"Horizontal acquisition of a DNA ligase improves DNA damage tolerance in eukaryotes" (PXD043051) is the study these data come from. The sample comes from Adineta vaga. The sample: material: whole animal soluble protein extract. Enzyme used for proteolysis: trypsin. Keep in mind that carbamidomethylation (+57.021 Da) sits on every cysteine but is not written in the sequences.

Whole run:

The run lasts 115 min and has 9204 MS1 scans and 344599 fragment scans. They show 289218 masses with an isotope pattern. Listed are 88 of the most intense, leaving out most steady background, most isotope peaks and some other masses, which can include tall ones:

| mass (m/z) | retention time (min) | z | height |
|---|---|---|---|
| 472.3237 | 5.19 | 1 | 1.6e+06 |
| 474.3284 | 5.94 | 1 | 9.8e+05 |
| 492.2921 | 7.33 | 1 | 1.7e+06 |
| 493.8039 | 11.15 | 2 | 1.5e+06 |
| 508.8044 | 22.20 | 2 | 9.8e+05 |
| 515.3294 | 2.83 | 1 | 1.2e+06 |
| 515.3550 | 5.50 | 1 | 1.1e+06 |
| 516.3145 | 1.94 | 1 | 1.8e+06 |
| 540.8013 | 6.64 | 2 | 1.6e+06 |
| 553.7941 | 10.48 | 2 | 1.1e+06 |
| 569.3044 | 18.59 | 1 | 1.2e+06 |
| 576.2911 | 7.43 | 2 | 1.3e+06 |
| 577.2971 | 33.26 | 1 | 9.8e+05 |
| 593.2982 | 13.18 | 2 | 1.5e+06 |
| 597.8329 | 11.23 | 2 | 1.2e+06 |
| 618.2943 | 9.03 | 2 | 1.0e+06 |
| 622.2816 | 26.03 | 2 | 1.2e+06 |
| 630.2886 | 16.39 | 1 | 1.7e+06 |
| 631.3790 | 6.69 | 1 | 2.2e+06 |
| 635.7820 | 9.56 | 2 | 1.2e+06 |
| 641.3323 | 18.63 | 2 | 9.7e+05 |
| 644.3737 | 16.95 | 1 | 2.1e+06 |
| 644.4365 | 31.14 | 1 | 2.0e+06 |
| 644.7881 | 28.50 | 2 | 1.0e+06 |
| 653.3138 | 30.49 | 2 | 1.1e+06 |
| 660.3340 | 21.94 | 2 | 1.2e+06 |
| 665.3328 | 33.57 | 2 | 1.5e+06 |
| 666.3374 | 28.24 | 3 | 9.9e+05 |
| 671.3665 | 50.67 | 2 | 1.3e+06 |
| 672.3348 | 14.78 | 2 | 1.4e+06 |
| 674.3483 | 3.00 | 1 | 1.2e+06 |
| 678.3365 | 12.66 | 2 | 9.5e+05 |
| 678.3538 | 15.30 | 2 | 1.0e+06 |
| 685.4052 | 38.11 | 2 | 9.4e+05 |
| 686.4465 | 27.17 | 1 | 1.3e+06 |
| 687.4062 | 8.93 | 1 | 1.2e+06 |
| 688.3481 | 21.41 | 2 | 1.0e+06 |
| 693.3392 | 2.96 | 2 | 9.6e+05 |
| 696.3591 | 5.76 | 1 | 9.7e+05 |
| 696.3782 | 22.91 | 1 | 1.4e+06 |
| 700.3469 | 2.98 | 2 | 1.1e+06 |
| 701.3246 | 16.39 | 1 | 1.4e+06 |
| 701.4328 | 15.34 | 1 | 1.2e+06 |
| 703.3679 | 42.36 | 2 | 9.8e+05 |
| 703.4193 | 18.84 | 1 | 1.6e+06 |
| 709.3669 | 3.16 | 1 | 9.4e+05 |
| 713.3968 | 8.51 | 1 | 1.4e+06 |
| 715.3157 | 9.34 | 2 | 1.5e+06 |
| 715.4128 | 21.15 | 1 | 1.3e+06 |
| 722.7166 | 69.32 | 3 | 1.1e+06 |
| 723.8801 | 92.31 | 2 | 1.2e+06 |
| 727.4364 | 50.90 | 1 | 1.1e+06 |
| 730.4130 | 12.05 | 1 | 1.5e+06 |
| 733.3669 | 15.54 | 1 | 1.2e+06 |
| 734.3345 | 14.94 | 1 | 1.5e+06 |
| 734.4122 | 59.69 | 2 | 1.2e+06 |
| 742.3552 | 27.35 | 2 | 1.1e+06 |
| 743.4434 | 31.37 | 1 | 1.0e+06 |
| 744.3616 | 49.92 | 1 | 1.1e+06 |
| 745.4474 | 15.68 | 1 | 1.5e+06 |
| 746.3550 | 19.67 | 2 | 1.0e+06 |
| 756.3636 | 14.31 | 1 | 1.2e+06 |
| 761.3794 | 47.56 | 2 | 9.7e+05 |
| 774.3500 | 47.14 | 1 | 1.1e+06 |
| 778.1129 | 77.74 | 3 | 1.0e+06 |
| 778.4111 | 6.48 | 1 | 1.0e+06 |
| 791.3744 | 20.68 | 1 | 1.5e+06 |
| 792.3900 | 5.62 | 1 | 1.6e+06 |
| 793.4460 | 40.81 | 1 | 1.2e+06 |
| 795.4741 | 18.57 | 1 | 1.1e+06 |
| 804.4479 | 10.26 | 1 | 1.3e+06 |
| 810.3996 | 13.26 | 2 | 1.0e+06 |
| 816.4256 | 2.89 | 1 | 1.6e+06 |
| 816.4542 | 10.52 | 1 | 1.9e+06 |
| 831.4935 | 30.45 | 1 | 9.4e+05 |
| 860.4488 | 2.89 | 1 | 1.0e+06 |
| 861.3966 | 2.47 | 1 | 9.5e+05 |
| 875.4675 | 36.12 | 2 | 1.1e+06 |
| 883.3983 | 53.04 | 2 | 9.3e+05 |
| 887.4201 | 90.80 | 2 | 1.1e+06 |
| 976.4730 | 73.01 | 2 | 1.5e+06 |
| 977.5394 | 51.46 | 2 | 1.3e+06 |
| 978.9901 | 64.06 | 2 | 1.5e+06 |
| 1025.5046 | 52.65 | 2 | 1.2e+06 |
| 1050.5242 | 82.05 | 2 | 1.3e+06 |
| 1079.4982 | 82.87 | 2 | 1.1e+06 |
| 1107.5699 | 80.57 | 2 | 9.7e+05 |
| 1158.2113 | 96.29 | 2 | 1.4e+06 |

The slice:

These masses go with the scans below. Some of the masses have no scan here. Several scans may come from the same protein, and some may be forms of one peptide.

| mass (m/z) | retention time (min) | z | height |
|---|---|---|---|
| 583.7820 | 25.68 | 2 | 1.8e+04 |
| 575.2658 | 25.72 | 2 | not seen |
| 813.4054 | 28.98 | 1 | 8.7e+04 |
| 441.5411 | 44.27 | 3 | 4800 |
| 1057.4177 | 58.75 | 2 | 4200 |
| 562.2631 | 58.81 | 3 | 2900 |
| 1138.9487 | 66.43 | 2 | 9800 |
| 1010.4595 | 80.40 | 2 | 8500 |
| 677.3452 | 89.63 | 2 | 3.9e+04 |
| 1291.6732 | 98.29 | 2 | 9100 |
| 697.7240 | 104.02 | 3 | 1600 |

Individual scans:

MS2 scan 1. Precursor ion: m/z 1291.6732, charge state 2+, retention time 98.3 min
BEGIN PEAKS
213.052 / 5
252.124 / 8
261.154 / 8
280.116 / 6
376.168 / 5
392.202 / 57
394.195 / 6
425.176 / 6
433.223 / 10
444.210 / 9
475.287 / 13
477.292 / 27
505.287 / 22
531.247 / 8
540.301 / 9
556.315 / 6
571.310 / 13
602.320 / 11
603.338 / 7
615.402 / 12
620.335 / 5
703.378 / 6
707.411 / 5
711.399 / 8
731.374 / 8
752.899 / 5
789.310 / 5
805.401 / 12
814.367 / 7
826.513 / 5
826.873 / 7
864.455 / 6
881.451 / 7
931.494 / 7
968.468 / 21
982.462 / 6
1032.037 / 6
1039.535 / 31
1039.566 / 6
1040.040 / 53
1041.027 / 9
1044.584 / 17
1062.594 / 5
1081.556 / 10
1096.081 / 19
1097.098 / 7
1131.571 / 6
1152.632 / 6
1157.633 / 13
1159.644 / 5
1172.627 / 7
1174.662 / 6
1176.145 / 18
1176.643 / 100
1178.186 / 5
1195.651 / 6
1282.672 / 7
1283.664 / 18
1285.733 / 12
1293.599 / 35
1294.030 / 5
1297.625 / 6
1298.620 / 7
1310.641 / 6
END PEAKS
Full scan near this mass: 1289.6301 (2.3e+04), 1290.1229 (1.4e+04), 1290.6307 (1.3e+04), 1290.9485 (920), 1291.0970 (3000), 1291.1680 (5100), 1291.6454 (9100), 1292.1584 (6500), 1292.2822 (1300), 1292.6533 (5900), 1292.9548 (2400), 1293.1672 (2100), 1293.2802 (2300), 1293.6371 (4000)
Candidate: FMIIPESIIQLTDIYSNETINK, confident
Assigned peaks: [(261.154, "y2+"), (475.287, "y4+"), (805.401, "y7+"), (968.468, "y8+"), (1081.556, "y9+"), (1297.625, "y11+"), (1039.535, "y18++"), (1096.081, "y19++"), (1152.632, "y20++"), (392.202, "b3+"), (505.287, "b4+"), (731.374, "b6+"), (931.494, "b8+"), (1044.584, "b9+"), (1172.627, "b10+"), (1285.733, "b11+"), (477.292, "a4+"), (1282.672, "prec-H2O++"), (540.301, "int. PESII"), (1040.040, "y18++ M+1"), (1298.620, "y11+ M+1")]

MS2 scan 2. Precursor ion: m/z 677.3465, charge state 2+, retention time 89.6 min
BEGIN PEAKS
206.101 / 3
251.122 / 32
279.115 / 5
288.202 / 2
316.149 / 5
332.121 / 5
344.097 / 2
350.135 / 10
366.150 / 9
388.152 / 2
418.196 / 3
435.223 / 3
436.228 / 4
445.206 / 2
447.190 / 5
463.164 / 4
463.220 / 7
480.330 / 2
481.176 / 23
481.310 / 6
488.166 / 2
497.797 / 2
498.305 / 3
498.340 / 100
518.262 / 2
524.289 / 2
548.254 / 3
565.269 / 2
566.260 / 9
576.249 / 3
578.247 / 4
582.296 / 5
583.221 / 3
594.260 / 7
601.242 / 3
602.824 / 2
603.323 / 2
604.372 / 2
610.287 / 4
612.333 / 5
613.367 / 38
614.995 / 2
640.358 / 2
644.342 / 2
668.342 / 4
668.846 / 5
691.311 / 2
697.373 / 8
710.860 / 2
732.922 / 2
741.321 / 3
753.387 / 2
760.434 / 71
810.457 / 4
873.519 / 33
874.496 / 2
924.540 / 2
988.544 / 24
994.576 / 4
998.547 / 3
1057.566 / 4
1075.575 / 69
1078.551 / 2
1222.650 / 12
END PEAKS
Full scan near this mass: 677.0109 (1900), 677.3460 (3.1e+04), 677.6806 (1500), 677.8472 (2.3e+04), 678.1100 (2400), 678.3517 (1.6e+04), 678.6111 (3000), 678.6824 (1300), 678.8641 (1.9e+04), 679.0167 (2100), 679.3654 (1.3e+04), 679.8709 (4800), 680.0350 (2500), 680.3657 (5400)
Candidate: MFSDLFN[Deamidated]PLIR, confident
Assigned peaks: [(288.202, "y2+"), (498.340, "y4+"), (613.367, "y5+"), (760.434, "y6+"), (873.519, "y7+"), (988.544, "y8+"), (1075.575, "y9+"), (1222.650, "y10+"), (279.115, "b2+"), (366.150, "b3+"), (481.176, "b4+"), (594.260, "b5+"), (741.321, "b6+"), (480.330, "y4-H2O+"), (481.310, "y4-NH3+"), (1057.566, "y9-H2O+"), (602.824, "y10-H2O++"), (603.323, "y10-NH3++"), (463.164, "b4-H2O+"), (576.249, "b5-H2O+"), (251.122, "a2+"), (566.260, "a5+"), (668.342, "prec-H2O++"), (668.846, "prec-NH3++"), (316.149, "int. SDL"), (332.121, "int. FSD-H2O"), (350.135, "int. FSD"), (463.220, "int. FSDL")]

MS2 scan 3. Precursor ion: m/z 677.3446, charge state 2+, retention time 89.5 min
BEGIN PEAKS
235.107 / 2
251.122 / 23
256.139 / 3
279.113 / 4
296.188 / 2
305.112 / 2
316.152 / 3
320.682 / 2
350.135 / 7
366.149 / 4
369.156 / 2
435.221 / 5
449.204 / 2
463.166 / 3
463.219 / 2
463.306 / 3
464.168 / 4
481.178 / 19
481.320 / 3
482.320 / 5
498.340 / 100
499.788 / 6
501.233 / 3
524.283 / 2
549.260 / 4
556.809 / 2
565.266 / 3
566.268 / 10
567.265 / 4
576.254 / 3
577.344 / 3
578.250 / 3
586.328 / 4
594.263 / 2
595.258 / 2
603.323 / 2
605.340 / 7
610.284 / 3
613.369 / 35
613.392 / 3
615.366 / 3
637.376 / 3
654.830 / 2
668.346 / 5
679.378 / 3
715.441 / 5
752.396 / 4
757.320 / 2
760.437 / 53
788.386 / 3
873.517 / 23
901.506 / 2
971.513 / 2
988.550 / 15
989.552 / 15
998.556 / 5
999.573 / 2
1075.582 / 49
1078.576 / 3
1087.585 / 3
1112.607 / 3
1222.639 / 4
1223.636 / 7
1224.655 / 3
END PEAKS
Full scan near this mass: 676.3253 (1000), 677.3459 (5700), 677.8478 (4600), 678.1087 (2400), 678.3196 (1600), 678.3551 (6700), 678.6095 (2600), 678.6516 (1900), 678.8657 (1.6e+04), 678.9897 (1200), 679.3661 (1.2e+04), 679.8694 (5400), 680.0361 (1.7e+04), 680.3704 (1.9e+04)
The same precursor as scan 2 and at about the same time. The peaks in common include scan 2's b5+, y4+, y5+, y6+, y7+, y8+, y9+ and y10+.
Candidate: MFSDLFN[Deamidated]PLIR, confident
Assigned peaks: [(498.340, "y4+"), (613.369, "y5+"), (760.437, "y6+"), (873.517, "y7+"), (988.550, "y8+"), (1075.582, "y9+"), (1222.639, "y10+"), (279.113, "b2+"), (366.149, "b3+"), (481.178, "b4+"), (594.263, "b5+"), (481.320, "y4-NH3+"), (971.513, "y8-NH3+"), (603.323, "y10-NH3++"), (463.166, "b4-H2O+"), (576.254, "b5-H2O+"), (251.122, "a2+"), (566.268, "a5+"), (668.346, "prec-H2O++"), (235.107, "int. FS"), (316.152, "int. SDL"), (350.135, "int. FSD"), (463.219, "int. FSDL"), (989.552, "y8+ M+1")]

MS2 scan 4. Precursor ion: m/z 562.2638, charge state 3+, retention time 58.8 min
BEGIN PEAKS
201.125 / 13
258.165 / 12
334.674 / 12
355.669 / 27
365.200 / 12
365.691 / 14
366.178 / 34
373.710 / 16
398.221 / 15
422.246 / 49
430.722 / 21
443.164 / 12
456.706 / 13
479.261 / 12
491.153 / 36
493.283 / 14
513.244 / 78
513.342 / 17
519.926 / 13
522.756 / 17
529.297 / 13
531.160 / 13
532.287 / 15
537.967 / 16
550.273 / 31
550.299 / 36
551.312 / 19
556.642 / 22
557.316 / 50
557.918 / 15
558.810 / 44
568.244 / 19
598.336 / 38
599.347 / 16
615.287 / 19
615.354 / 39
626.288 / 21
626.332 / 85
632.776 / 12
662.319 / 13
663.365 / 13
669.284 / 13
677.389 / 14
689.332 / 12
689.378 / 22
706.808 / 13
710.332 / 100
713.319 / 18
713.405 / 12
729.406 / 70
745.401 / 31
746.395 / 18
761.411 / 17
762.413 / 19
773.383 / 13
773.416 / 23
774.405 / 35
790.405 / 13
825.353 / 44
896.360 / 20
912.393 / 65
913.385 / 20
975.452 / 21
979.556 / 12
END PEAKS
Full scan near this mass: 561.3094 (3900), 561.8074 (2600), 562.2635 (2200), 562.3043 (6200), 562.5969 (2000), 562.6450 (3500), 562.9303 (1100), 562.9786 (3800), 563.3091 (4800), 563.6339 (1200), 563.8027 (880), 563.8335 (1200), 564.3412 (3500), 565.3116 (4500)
Candidate: FLHDLFSDCQFQK, confident
Assigned peaks: [(422.246, "y3+"), (550.299, "y4+"), (710.332, "y5+"), (355.669, "y5++"), (825.353, "y6+"), (912.393, "y7+"), (456.706, "y7++"), (398.221, "b3+"), (513.244, "b4+"), (626.332, "b5+"), (773.383, "b6+"), (430.722, "b7++"), (975.452, "b8+"), (568.244, "b9++"), (532.287, "y4-H2O+"), (598.336, "a5+"), (745.401, "a6+"), (366.178, "int. LHD"), (479.261, "int. LHDL"), (491.153, "int. SDCQ")]

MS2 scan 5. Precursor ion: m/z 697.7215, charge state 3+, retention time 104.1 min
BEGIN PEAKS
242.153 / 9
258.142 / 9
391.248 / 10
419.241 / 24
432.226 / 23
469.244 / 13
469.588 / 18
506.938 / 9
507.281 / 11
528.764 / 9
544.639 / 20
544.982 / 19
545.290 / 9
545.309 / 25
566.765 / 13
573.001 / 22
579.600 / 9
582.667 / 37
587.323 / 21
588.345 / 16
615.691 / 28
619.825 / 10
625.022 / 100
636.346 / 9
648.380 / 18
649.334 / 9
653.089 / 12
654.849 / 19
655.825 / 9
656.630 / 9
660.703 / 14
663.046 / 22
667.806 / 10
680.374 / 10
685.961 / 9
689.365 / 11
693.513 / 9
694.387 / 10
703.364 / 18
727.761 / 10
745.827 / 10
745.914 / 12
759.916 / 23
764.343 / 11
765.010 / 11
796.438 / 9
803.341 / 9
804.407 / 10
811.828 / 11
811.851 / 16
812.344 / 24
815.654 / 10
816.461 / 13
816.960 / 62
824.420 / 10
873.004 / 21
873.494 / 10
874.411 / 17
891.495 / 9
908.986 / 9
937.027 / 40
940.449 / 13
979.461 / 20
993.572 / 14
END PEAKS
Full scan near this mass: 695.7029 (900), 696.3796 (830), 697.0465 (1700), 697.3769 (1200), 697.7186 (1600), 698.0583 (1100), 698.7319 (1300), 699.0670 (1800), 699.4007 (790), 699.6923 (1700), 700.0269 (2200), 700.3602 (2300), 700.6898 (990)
Candidate: no reliable match

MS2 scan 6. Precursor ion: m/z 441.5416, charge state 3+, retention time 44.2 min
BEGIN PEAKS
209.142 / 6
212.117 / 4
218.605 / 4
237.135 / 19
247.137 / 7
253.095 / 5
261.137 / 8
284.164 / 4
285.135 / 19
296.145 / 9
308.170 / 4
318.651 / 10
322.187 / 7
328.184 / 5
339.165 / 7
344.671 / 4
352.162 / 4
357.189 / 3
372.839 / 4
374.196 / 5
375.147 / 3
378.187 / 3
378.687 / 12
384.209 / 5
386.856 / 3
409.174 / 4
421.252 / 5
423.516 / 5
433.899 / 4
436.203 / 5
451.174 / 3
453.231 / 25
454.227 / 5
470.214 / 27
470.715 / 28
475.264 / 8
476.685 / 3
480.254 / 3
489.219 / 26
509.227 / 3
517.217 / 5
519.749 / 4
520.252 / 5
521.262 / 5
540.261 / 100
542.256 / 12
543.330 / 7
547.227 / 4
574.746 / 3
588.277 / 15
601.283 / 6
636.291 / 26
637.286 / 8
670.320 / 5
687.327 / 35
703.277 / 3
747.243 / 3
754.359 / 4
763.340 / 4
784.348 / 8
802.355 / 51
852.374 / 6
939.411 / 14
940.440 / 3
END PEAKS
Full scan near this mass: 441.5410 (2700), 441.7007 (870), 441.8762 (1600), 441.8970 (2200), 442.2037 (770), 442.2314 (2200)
Candidate: FHVHDFSMFR, confident
Assigned peaks: [(322.187, "y2+"), (453.231, "y3+"), (540.261, "y4+"), (687.327, "y5+"), (802.355, "y6+"), (939.411, "y7+"), (470.214, "y7++"), (519.749, "y8++"), (588.277, "y9++"), (285.135, "b2+"), (384.209, "b3+"), (521.262, "b4+"), (261.137, "b4++"), (636.291, "b5+"), (318.651, "b5++"), (574.746, "b9++"), (436.203, "y3-NH3+"), (218.605, "y3-NH3++"), (784.348, "y6-H2O+"), (852.374, "b7-H2O+"), (209.142, "int. HV-CO"), (237.135, "int. HV"), (253.095, "int. HD"), (352.162, "int. VHD"), (374.196, "int. HVH"), (489.219, "int. HVHD"), (470.715, "y7++ M+1")]

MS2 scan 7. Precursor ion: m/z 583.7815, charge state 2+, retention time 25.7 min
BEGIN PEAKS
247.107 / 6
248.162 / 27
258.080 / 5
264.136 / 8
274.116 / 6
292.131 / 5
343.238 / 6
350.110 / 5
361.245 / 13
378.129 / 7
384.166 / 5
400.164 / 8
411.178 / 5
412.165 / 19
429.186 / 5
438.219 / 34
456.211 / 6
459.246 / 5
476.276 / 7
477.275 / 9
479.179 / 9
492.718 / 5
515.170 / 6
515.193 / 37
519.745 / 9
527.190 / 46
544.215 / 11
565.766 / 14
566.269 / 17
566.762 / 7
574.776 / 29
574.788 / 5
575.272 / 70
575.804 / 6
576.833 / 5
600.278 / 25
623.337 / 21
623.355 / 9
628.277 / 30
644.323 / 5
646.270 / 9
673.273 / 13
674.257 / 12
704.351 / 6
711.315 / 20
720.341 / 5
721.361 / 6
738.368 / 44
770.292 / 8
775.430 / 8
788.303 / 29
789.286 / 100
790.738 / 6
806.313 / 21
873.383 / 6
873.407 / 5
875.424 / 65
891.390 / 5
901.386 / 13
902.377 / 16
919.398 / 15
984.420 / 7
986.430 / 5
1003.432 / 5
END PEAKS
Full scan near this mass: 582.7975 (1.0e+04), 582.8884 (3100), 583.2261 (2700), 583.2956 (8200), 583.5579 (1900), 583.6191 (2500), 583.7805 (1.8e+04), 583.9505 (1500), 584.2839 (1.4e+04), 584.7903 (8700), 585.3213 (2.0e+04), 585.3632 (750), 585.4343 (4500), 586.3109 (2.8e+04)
Candidate: QYHDFDITK, confident
Assigned peaks: [(248.162, "y2+"), (361.245, "y3+"), (476.276, "y4+"), (623.337, "y5+"), (738.368, "y6+"), (875.424, "y7+"), (438.219, "y7++"), (519.745, "y8++"), (292.131, "b2+"), (429.186, "b3+"), (544.215, "b4+"), (806.313, "b6+"), (919.398, "b7+"), (343.238, "y3-H2O+"), (459.246, "y4-NH3+"), (274.116, "b2-H2O+"), (411.178, "b3-H2O+"), (412.165, "b3-NH3+"), (527.190, "b4-NH3+"), (673.273, "b5-H2O+"), (674.257, "b5-NH3+"), (788.303, "b6-H2O+"), (789.286, "b6-NH3+"), (901.386, "b7-H2O+"), (902.377, "b7-NH3+"), (1003.432, "b8-NH3+"), (264.136, "a2+"), (574.776, "prec-H2O++"), (575.272, "prec-NH3++"), (378.129, "int. DFD"), (400.164, "int. HDF"), (515.193, "int. HDFD")]

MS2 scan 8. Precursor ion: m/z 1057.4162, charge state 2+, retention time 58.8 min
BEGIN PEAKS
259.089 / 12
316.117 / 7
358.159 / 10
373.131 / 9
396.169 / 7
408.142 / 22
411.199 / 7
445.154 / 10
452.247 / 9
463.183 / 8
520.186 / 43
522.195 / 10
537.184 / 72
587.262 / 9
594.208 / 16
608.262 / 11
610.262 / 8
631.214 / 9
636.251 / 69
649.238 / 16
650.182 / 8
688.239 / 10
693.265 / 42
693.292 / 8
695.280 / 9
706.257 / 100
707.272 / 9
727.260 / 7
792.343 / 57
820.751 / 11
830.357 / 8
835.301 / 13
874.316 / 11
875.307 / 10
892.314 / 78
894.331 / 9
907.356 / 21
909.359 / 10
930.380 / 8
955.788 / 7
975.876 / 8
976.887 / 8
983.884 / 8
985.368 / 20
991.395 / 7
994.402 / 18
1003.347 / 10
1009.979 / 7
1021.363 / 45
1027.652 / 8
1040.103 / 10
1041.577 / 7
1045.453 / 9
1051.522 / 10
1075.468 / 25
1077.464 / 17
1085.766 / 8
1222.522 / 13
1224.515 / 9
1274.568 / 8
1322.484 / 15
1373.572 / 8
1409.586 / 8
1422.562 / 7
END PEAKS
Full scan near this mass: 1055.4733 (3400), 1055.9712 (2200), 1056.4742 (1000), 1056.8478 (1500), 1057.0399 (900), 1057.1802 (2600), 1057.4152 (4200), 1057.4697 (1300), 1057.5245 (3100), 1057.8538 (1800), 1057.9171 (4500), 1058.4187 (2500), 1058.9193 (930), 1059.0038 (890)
Candidate: DYEEVGVDSVEGEGEGEGEE, confident
Assigned peaks: [(520.186, "y5+"), (649.238, "y6+"), (706.257, "y7+"), (835.301, "y8+"), (892.314, "y9+"), (1021.363, "y10+"), (1322.484, "y13+"), (408.142, "b3+"), (537.184, "b4+"), (636.251, "b5+"), (693.265, "b6+"), (792.343, "b7+"), (907.356, "b8+"), (994.402, "b9+"), (1222.522, "b11+"), (259.089, "y2-H2O+"), (316.117, "y3-H2O+"), (445.154, "y4-H2O+"), (631.214, "y6-H2O+"), (688.239, "y7-H2O+"), (874.316, "y9-H2O+"), (1003.347, "y10-H2O+"), (1075.468, "b10-H2O+"), (358.159, "int. EEV")]

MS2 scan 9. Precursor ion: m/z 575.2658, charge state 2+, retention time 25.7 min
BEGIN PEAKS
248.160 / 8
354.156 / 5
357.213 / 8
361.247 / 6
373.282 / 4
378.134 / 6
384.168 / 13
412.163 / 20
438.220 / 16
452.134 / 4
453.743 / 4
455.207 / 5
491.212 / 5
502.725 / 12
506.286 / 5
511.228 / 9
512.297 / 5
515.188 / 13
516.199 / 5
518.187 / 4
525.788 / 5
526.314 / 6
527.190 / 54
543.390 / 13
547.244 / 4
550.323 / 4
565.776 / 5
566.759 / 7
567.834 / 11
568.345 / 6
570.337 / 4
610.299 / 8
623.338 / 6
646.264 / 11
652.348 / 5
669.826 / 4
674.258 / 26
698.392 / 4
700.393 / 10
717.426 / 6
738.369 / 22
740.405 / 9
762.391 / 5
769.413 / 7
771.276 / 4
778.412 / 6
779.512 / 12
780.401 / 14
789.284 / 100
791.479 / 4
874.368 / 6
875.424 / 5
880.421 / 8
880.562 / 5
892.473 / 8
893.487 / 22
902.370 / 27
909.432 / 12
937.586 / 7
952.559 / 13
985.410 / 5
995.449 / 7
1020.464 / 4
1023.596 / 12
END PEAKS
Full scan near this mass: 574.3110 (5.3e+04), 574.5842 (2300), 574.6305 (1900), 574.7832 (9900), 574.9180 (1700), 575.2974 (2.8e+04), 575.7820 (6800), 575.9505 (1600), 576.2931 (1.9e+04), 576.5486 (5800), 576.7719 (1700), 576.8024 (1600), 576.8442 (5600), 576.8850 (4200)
Relative to scan 7, the neutral mass is about 17.03 Da lighter. Recurring here: that scan's y2+, y3+, y5+, y6+, y7+ and y7++. Shifted by that mass: scan 7's b3+ to 412.163, b4+ to 527.190, b6+ to 789.284, b7+ to 902.370.
Candidate: [Gln->pyro-Glu]-QYHDFDITK, confident
Assigned peaks: [(248.160, "y2+"), (361.247, "y3+"), (623.338, "y5+"), (738.369, "y6+"), (875.424, "y7+"), (438.220, "y7++"), (412.163, "b3+"), (527.190, "b4+"), (674.258, "b5+"), (789.284, "b6+"), (902.370, "b7+"), (511.228, "y8-NH3++"), (771.276, "b6-H2O+"), (985.410, "b8-H2O+"), (384.168, "a3+"), (646.264, "a5+"), (566.759, "prec-NH3++"), (491.212, "int. DFDI"), (515.188, "int. HDFD")]

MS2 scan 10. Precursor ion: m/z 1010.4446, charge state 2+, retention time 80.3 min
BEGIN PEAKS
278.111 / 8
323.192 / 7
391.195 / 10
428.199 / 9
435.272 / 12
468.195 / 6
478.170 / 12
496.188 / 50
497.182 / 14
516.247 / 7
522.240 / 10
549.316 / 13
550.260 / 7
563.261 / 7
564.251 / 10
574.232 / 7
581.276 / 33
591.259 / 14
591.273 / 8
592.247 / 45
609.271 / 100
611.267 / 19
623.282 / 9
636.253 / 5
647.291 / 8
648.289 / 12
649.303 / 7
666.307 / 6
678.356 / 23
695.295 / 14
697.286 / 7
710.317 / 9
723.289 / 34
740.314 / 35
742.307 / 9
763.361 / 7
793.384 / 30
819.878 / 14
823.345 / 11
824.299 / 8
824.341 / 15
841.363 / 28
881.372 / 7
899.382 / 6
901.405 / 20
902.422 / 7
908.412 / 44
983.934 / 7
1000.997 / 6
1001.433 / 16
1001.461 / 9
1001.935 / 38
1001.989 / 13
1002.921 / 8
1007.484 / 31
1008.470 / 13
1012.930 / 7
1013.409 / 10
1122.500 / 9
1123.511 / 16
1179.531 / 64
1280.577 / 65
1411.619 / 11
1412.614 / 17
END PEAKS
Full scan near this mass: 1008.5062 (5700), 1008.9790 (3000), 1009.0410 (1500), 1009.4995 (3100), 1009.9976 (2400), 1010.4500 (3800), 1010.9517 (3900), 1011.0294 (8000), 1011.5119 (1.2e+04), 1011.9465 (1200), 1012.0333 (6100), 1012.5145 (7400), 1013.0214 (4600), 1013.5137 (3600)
Candidate: SMYNLMTGDVDDENLFR, confident
Assigned peaks: [(435.272, "y3+"), (549.316, "y4+"), (678.356, "y5+"), (793.384, "y6+"), (908.412, "y7+"), (1007.484, "y8+"), (1122.500, "y9+"), (1179.531, "y10+"), (1280.577, "y11+"), (1411.619, "y12+"), (819.878, "y14++"), (901.405, "y15++"), (496.188, "b4+"), (609.271, "b5+"), (740.314, "b6+"), (841.363, "b7+"), (1013.409, "b9+"), (478.170, "b4-H2O+"), (591.259, "b5-H2O+"), (592.247, "b5-NH3+"), (723.289, "b6-NH3+"), (823.345, "b7-H2O+"), (824.341, "b7-NH3+"), (468.195, "a4+"), (581.276, "a5+"), (1001.433, "prec-H2O++"), (1001.935, "prec-NH3++"), (391.195, "int. YNL"), (522.240, "int. MYNL"), (1412.614, "y12+ M+1")]

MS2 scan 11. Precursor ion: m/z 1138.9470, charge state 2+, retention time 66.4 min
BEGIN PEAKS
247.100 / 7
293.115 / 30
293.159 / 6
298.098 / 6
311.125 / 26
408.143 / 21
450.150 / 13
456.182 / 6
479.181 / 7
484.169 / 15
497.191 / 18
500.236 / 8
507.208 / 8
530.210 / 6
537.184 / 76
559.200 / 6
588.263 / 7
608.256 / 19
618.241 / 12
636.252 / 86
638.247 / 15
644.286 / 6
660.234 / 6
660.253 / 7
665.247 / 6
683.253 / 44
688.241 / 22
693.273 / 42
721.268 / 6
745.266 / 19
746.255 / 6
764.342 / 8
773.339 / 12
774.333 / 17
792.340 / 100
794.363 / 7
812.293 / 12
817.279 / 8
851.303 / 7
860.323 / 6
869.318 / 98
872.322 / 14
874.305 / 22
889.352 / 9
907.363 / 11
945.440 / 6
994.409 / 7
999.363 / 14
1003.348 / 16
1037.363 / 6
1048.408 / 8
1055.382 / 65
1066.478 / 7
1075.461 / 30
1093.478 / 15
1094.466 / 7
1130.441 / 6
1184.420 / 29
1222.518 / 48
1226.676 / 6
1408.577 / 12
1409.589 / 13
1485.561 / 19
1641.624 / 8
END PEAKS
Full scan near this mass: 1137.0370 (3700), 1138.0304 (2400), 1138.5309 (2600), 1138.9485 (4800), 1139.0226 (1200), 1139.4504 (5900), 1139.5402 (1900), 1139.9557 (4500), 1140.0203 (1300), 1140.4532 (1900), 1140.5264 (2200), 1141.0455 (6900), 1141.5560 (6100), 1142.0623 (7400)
Compared with scan 8, the neutral mass is about 163.06 Da heavier. Shared peaks include that scan's b3+, b4+, b5+, b6+, b7+, b8+, b9+ and b11+. Moved by the same mass: that scan's y5+ to 683.253 (y6+ here), y6+ to 812.293 (y7+ here), y7+ to 869.318 (y8+ here), y9+ to 1055.382 (y10+ here), y10+ to 1184.420 (y11+ here).
Candidate: DYEEVGVDSVEGEGEGEGEEY, confident
Assigned peaks: [(311.125, "y2+"), (497.191, "y4+"), (683.253, "y6+"), (812.293, "y7+"), (869.318, "y8+"), (1055.382, "y10+"), (1184.420, "y11+"), (1485.561, "y14+"), (1641.624, "y16+"), (408.143, "b3+"), (537.184, "b4+"), (636.252, "b5+"), (693.273, "b6+"), (792.340, "b7+"), (907.363, "b8+"), (994.409, "b9+"), (1093.478, "b10+"), (1222.518, "b11+"), (1408.577, "b13+"), (293.115, "y2-H2O+"), (479.181, "y4-H2O+"), (665.247, "y6-H2O+"), (851.303, "y8-H2O+"), (1037.363, "y10-H2O+"), (618.241, "b5-H2O+"), (774.333, "b7-H2O+"), (889.352, "b8-H2O+"), (1075.461, "b10-H2O+"), (608.256, "a5+"), (764.342, "a7+"), (1130.441, "prec-NH3++"), (1409.589, "b13+ M+1")]

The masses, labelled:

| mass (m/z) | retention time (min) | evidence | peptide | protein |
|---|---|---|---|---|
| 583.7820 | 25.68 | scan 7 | QYHDFDITK | Uncharacterized protein (A0A816CCU6) |
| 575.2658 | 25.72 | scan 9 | [Gln->pyro-Glu]-QYHDFDITK | Uncharacterized protein (A0A816CCU6) |
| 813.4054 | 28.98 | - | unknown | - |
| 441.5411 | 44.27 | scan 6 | FHVHDFSMFR | Rab-GAP TBC domain-containing protein (A0A814KM92) |
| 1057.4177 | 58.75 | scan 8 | DYEEVGVDSVEGEGEGEGEE | Tubulin alpha chain (A0A814BVU2) |
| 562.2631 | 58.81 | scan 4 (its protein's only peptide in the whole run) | FLHDLFSDCQFQK | Rapamycin-insensitive companion of mTOR (A0A815BZH6) (rests on one peptide) |
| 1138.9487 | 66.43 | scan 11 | DYEEVGVDSVEGEGEGEGEEY | Tubulin alpha chain (A0A814BVU2) |
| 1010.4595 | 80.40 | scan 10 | SMYNLMTGDVDDENLFR | Rab-GAP TBC domain-containing protein (A0A814KM92) |
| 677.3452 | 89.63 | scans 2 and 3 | MFSDLFN[Deamidated]PLIR | Uncharacterized protein (A0A816CCU6) |
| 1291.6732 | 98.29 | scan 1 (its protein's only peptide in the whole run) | FMIIPESIIQLTDIYSNETINK | C3HC-type domain-containing protein (A0A816AEK5) (rests on one peptide) |
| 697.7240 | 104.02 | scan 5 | unknown | - |

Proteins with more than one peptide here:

- Scans 2, 3, 7 and 9: 2 peptides of Uncharacterized protein (XAT740_LOCUS50342, A0A816CCU6, Adineta ricciae). These scans cover residues 126-136 and 147-155 of its 431 residues.
- Scans 6 and 10: 2 peptides of Rab-GAP TBC domain-containing protein (JYZ213_LOCUS18774, A0A814KM92, Adineta steineri). These scans cover residues 218-227 and 939-955 of its 1034 residues.
- Scans 8 and 11: 2 peptides of Tubulin alpha chain (EDS130_LOCUS11318, A0A814BVU2, Adineta ricciae). These scans cover residues 472-492 of its 492 residues.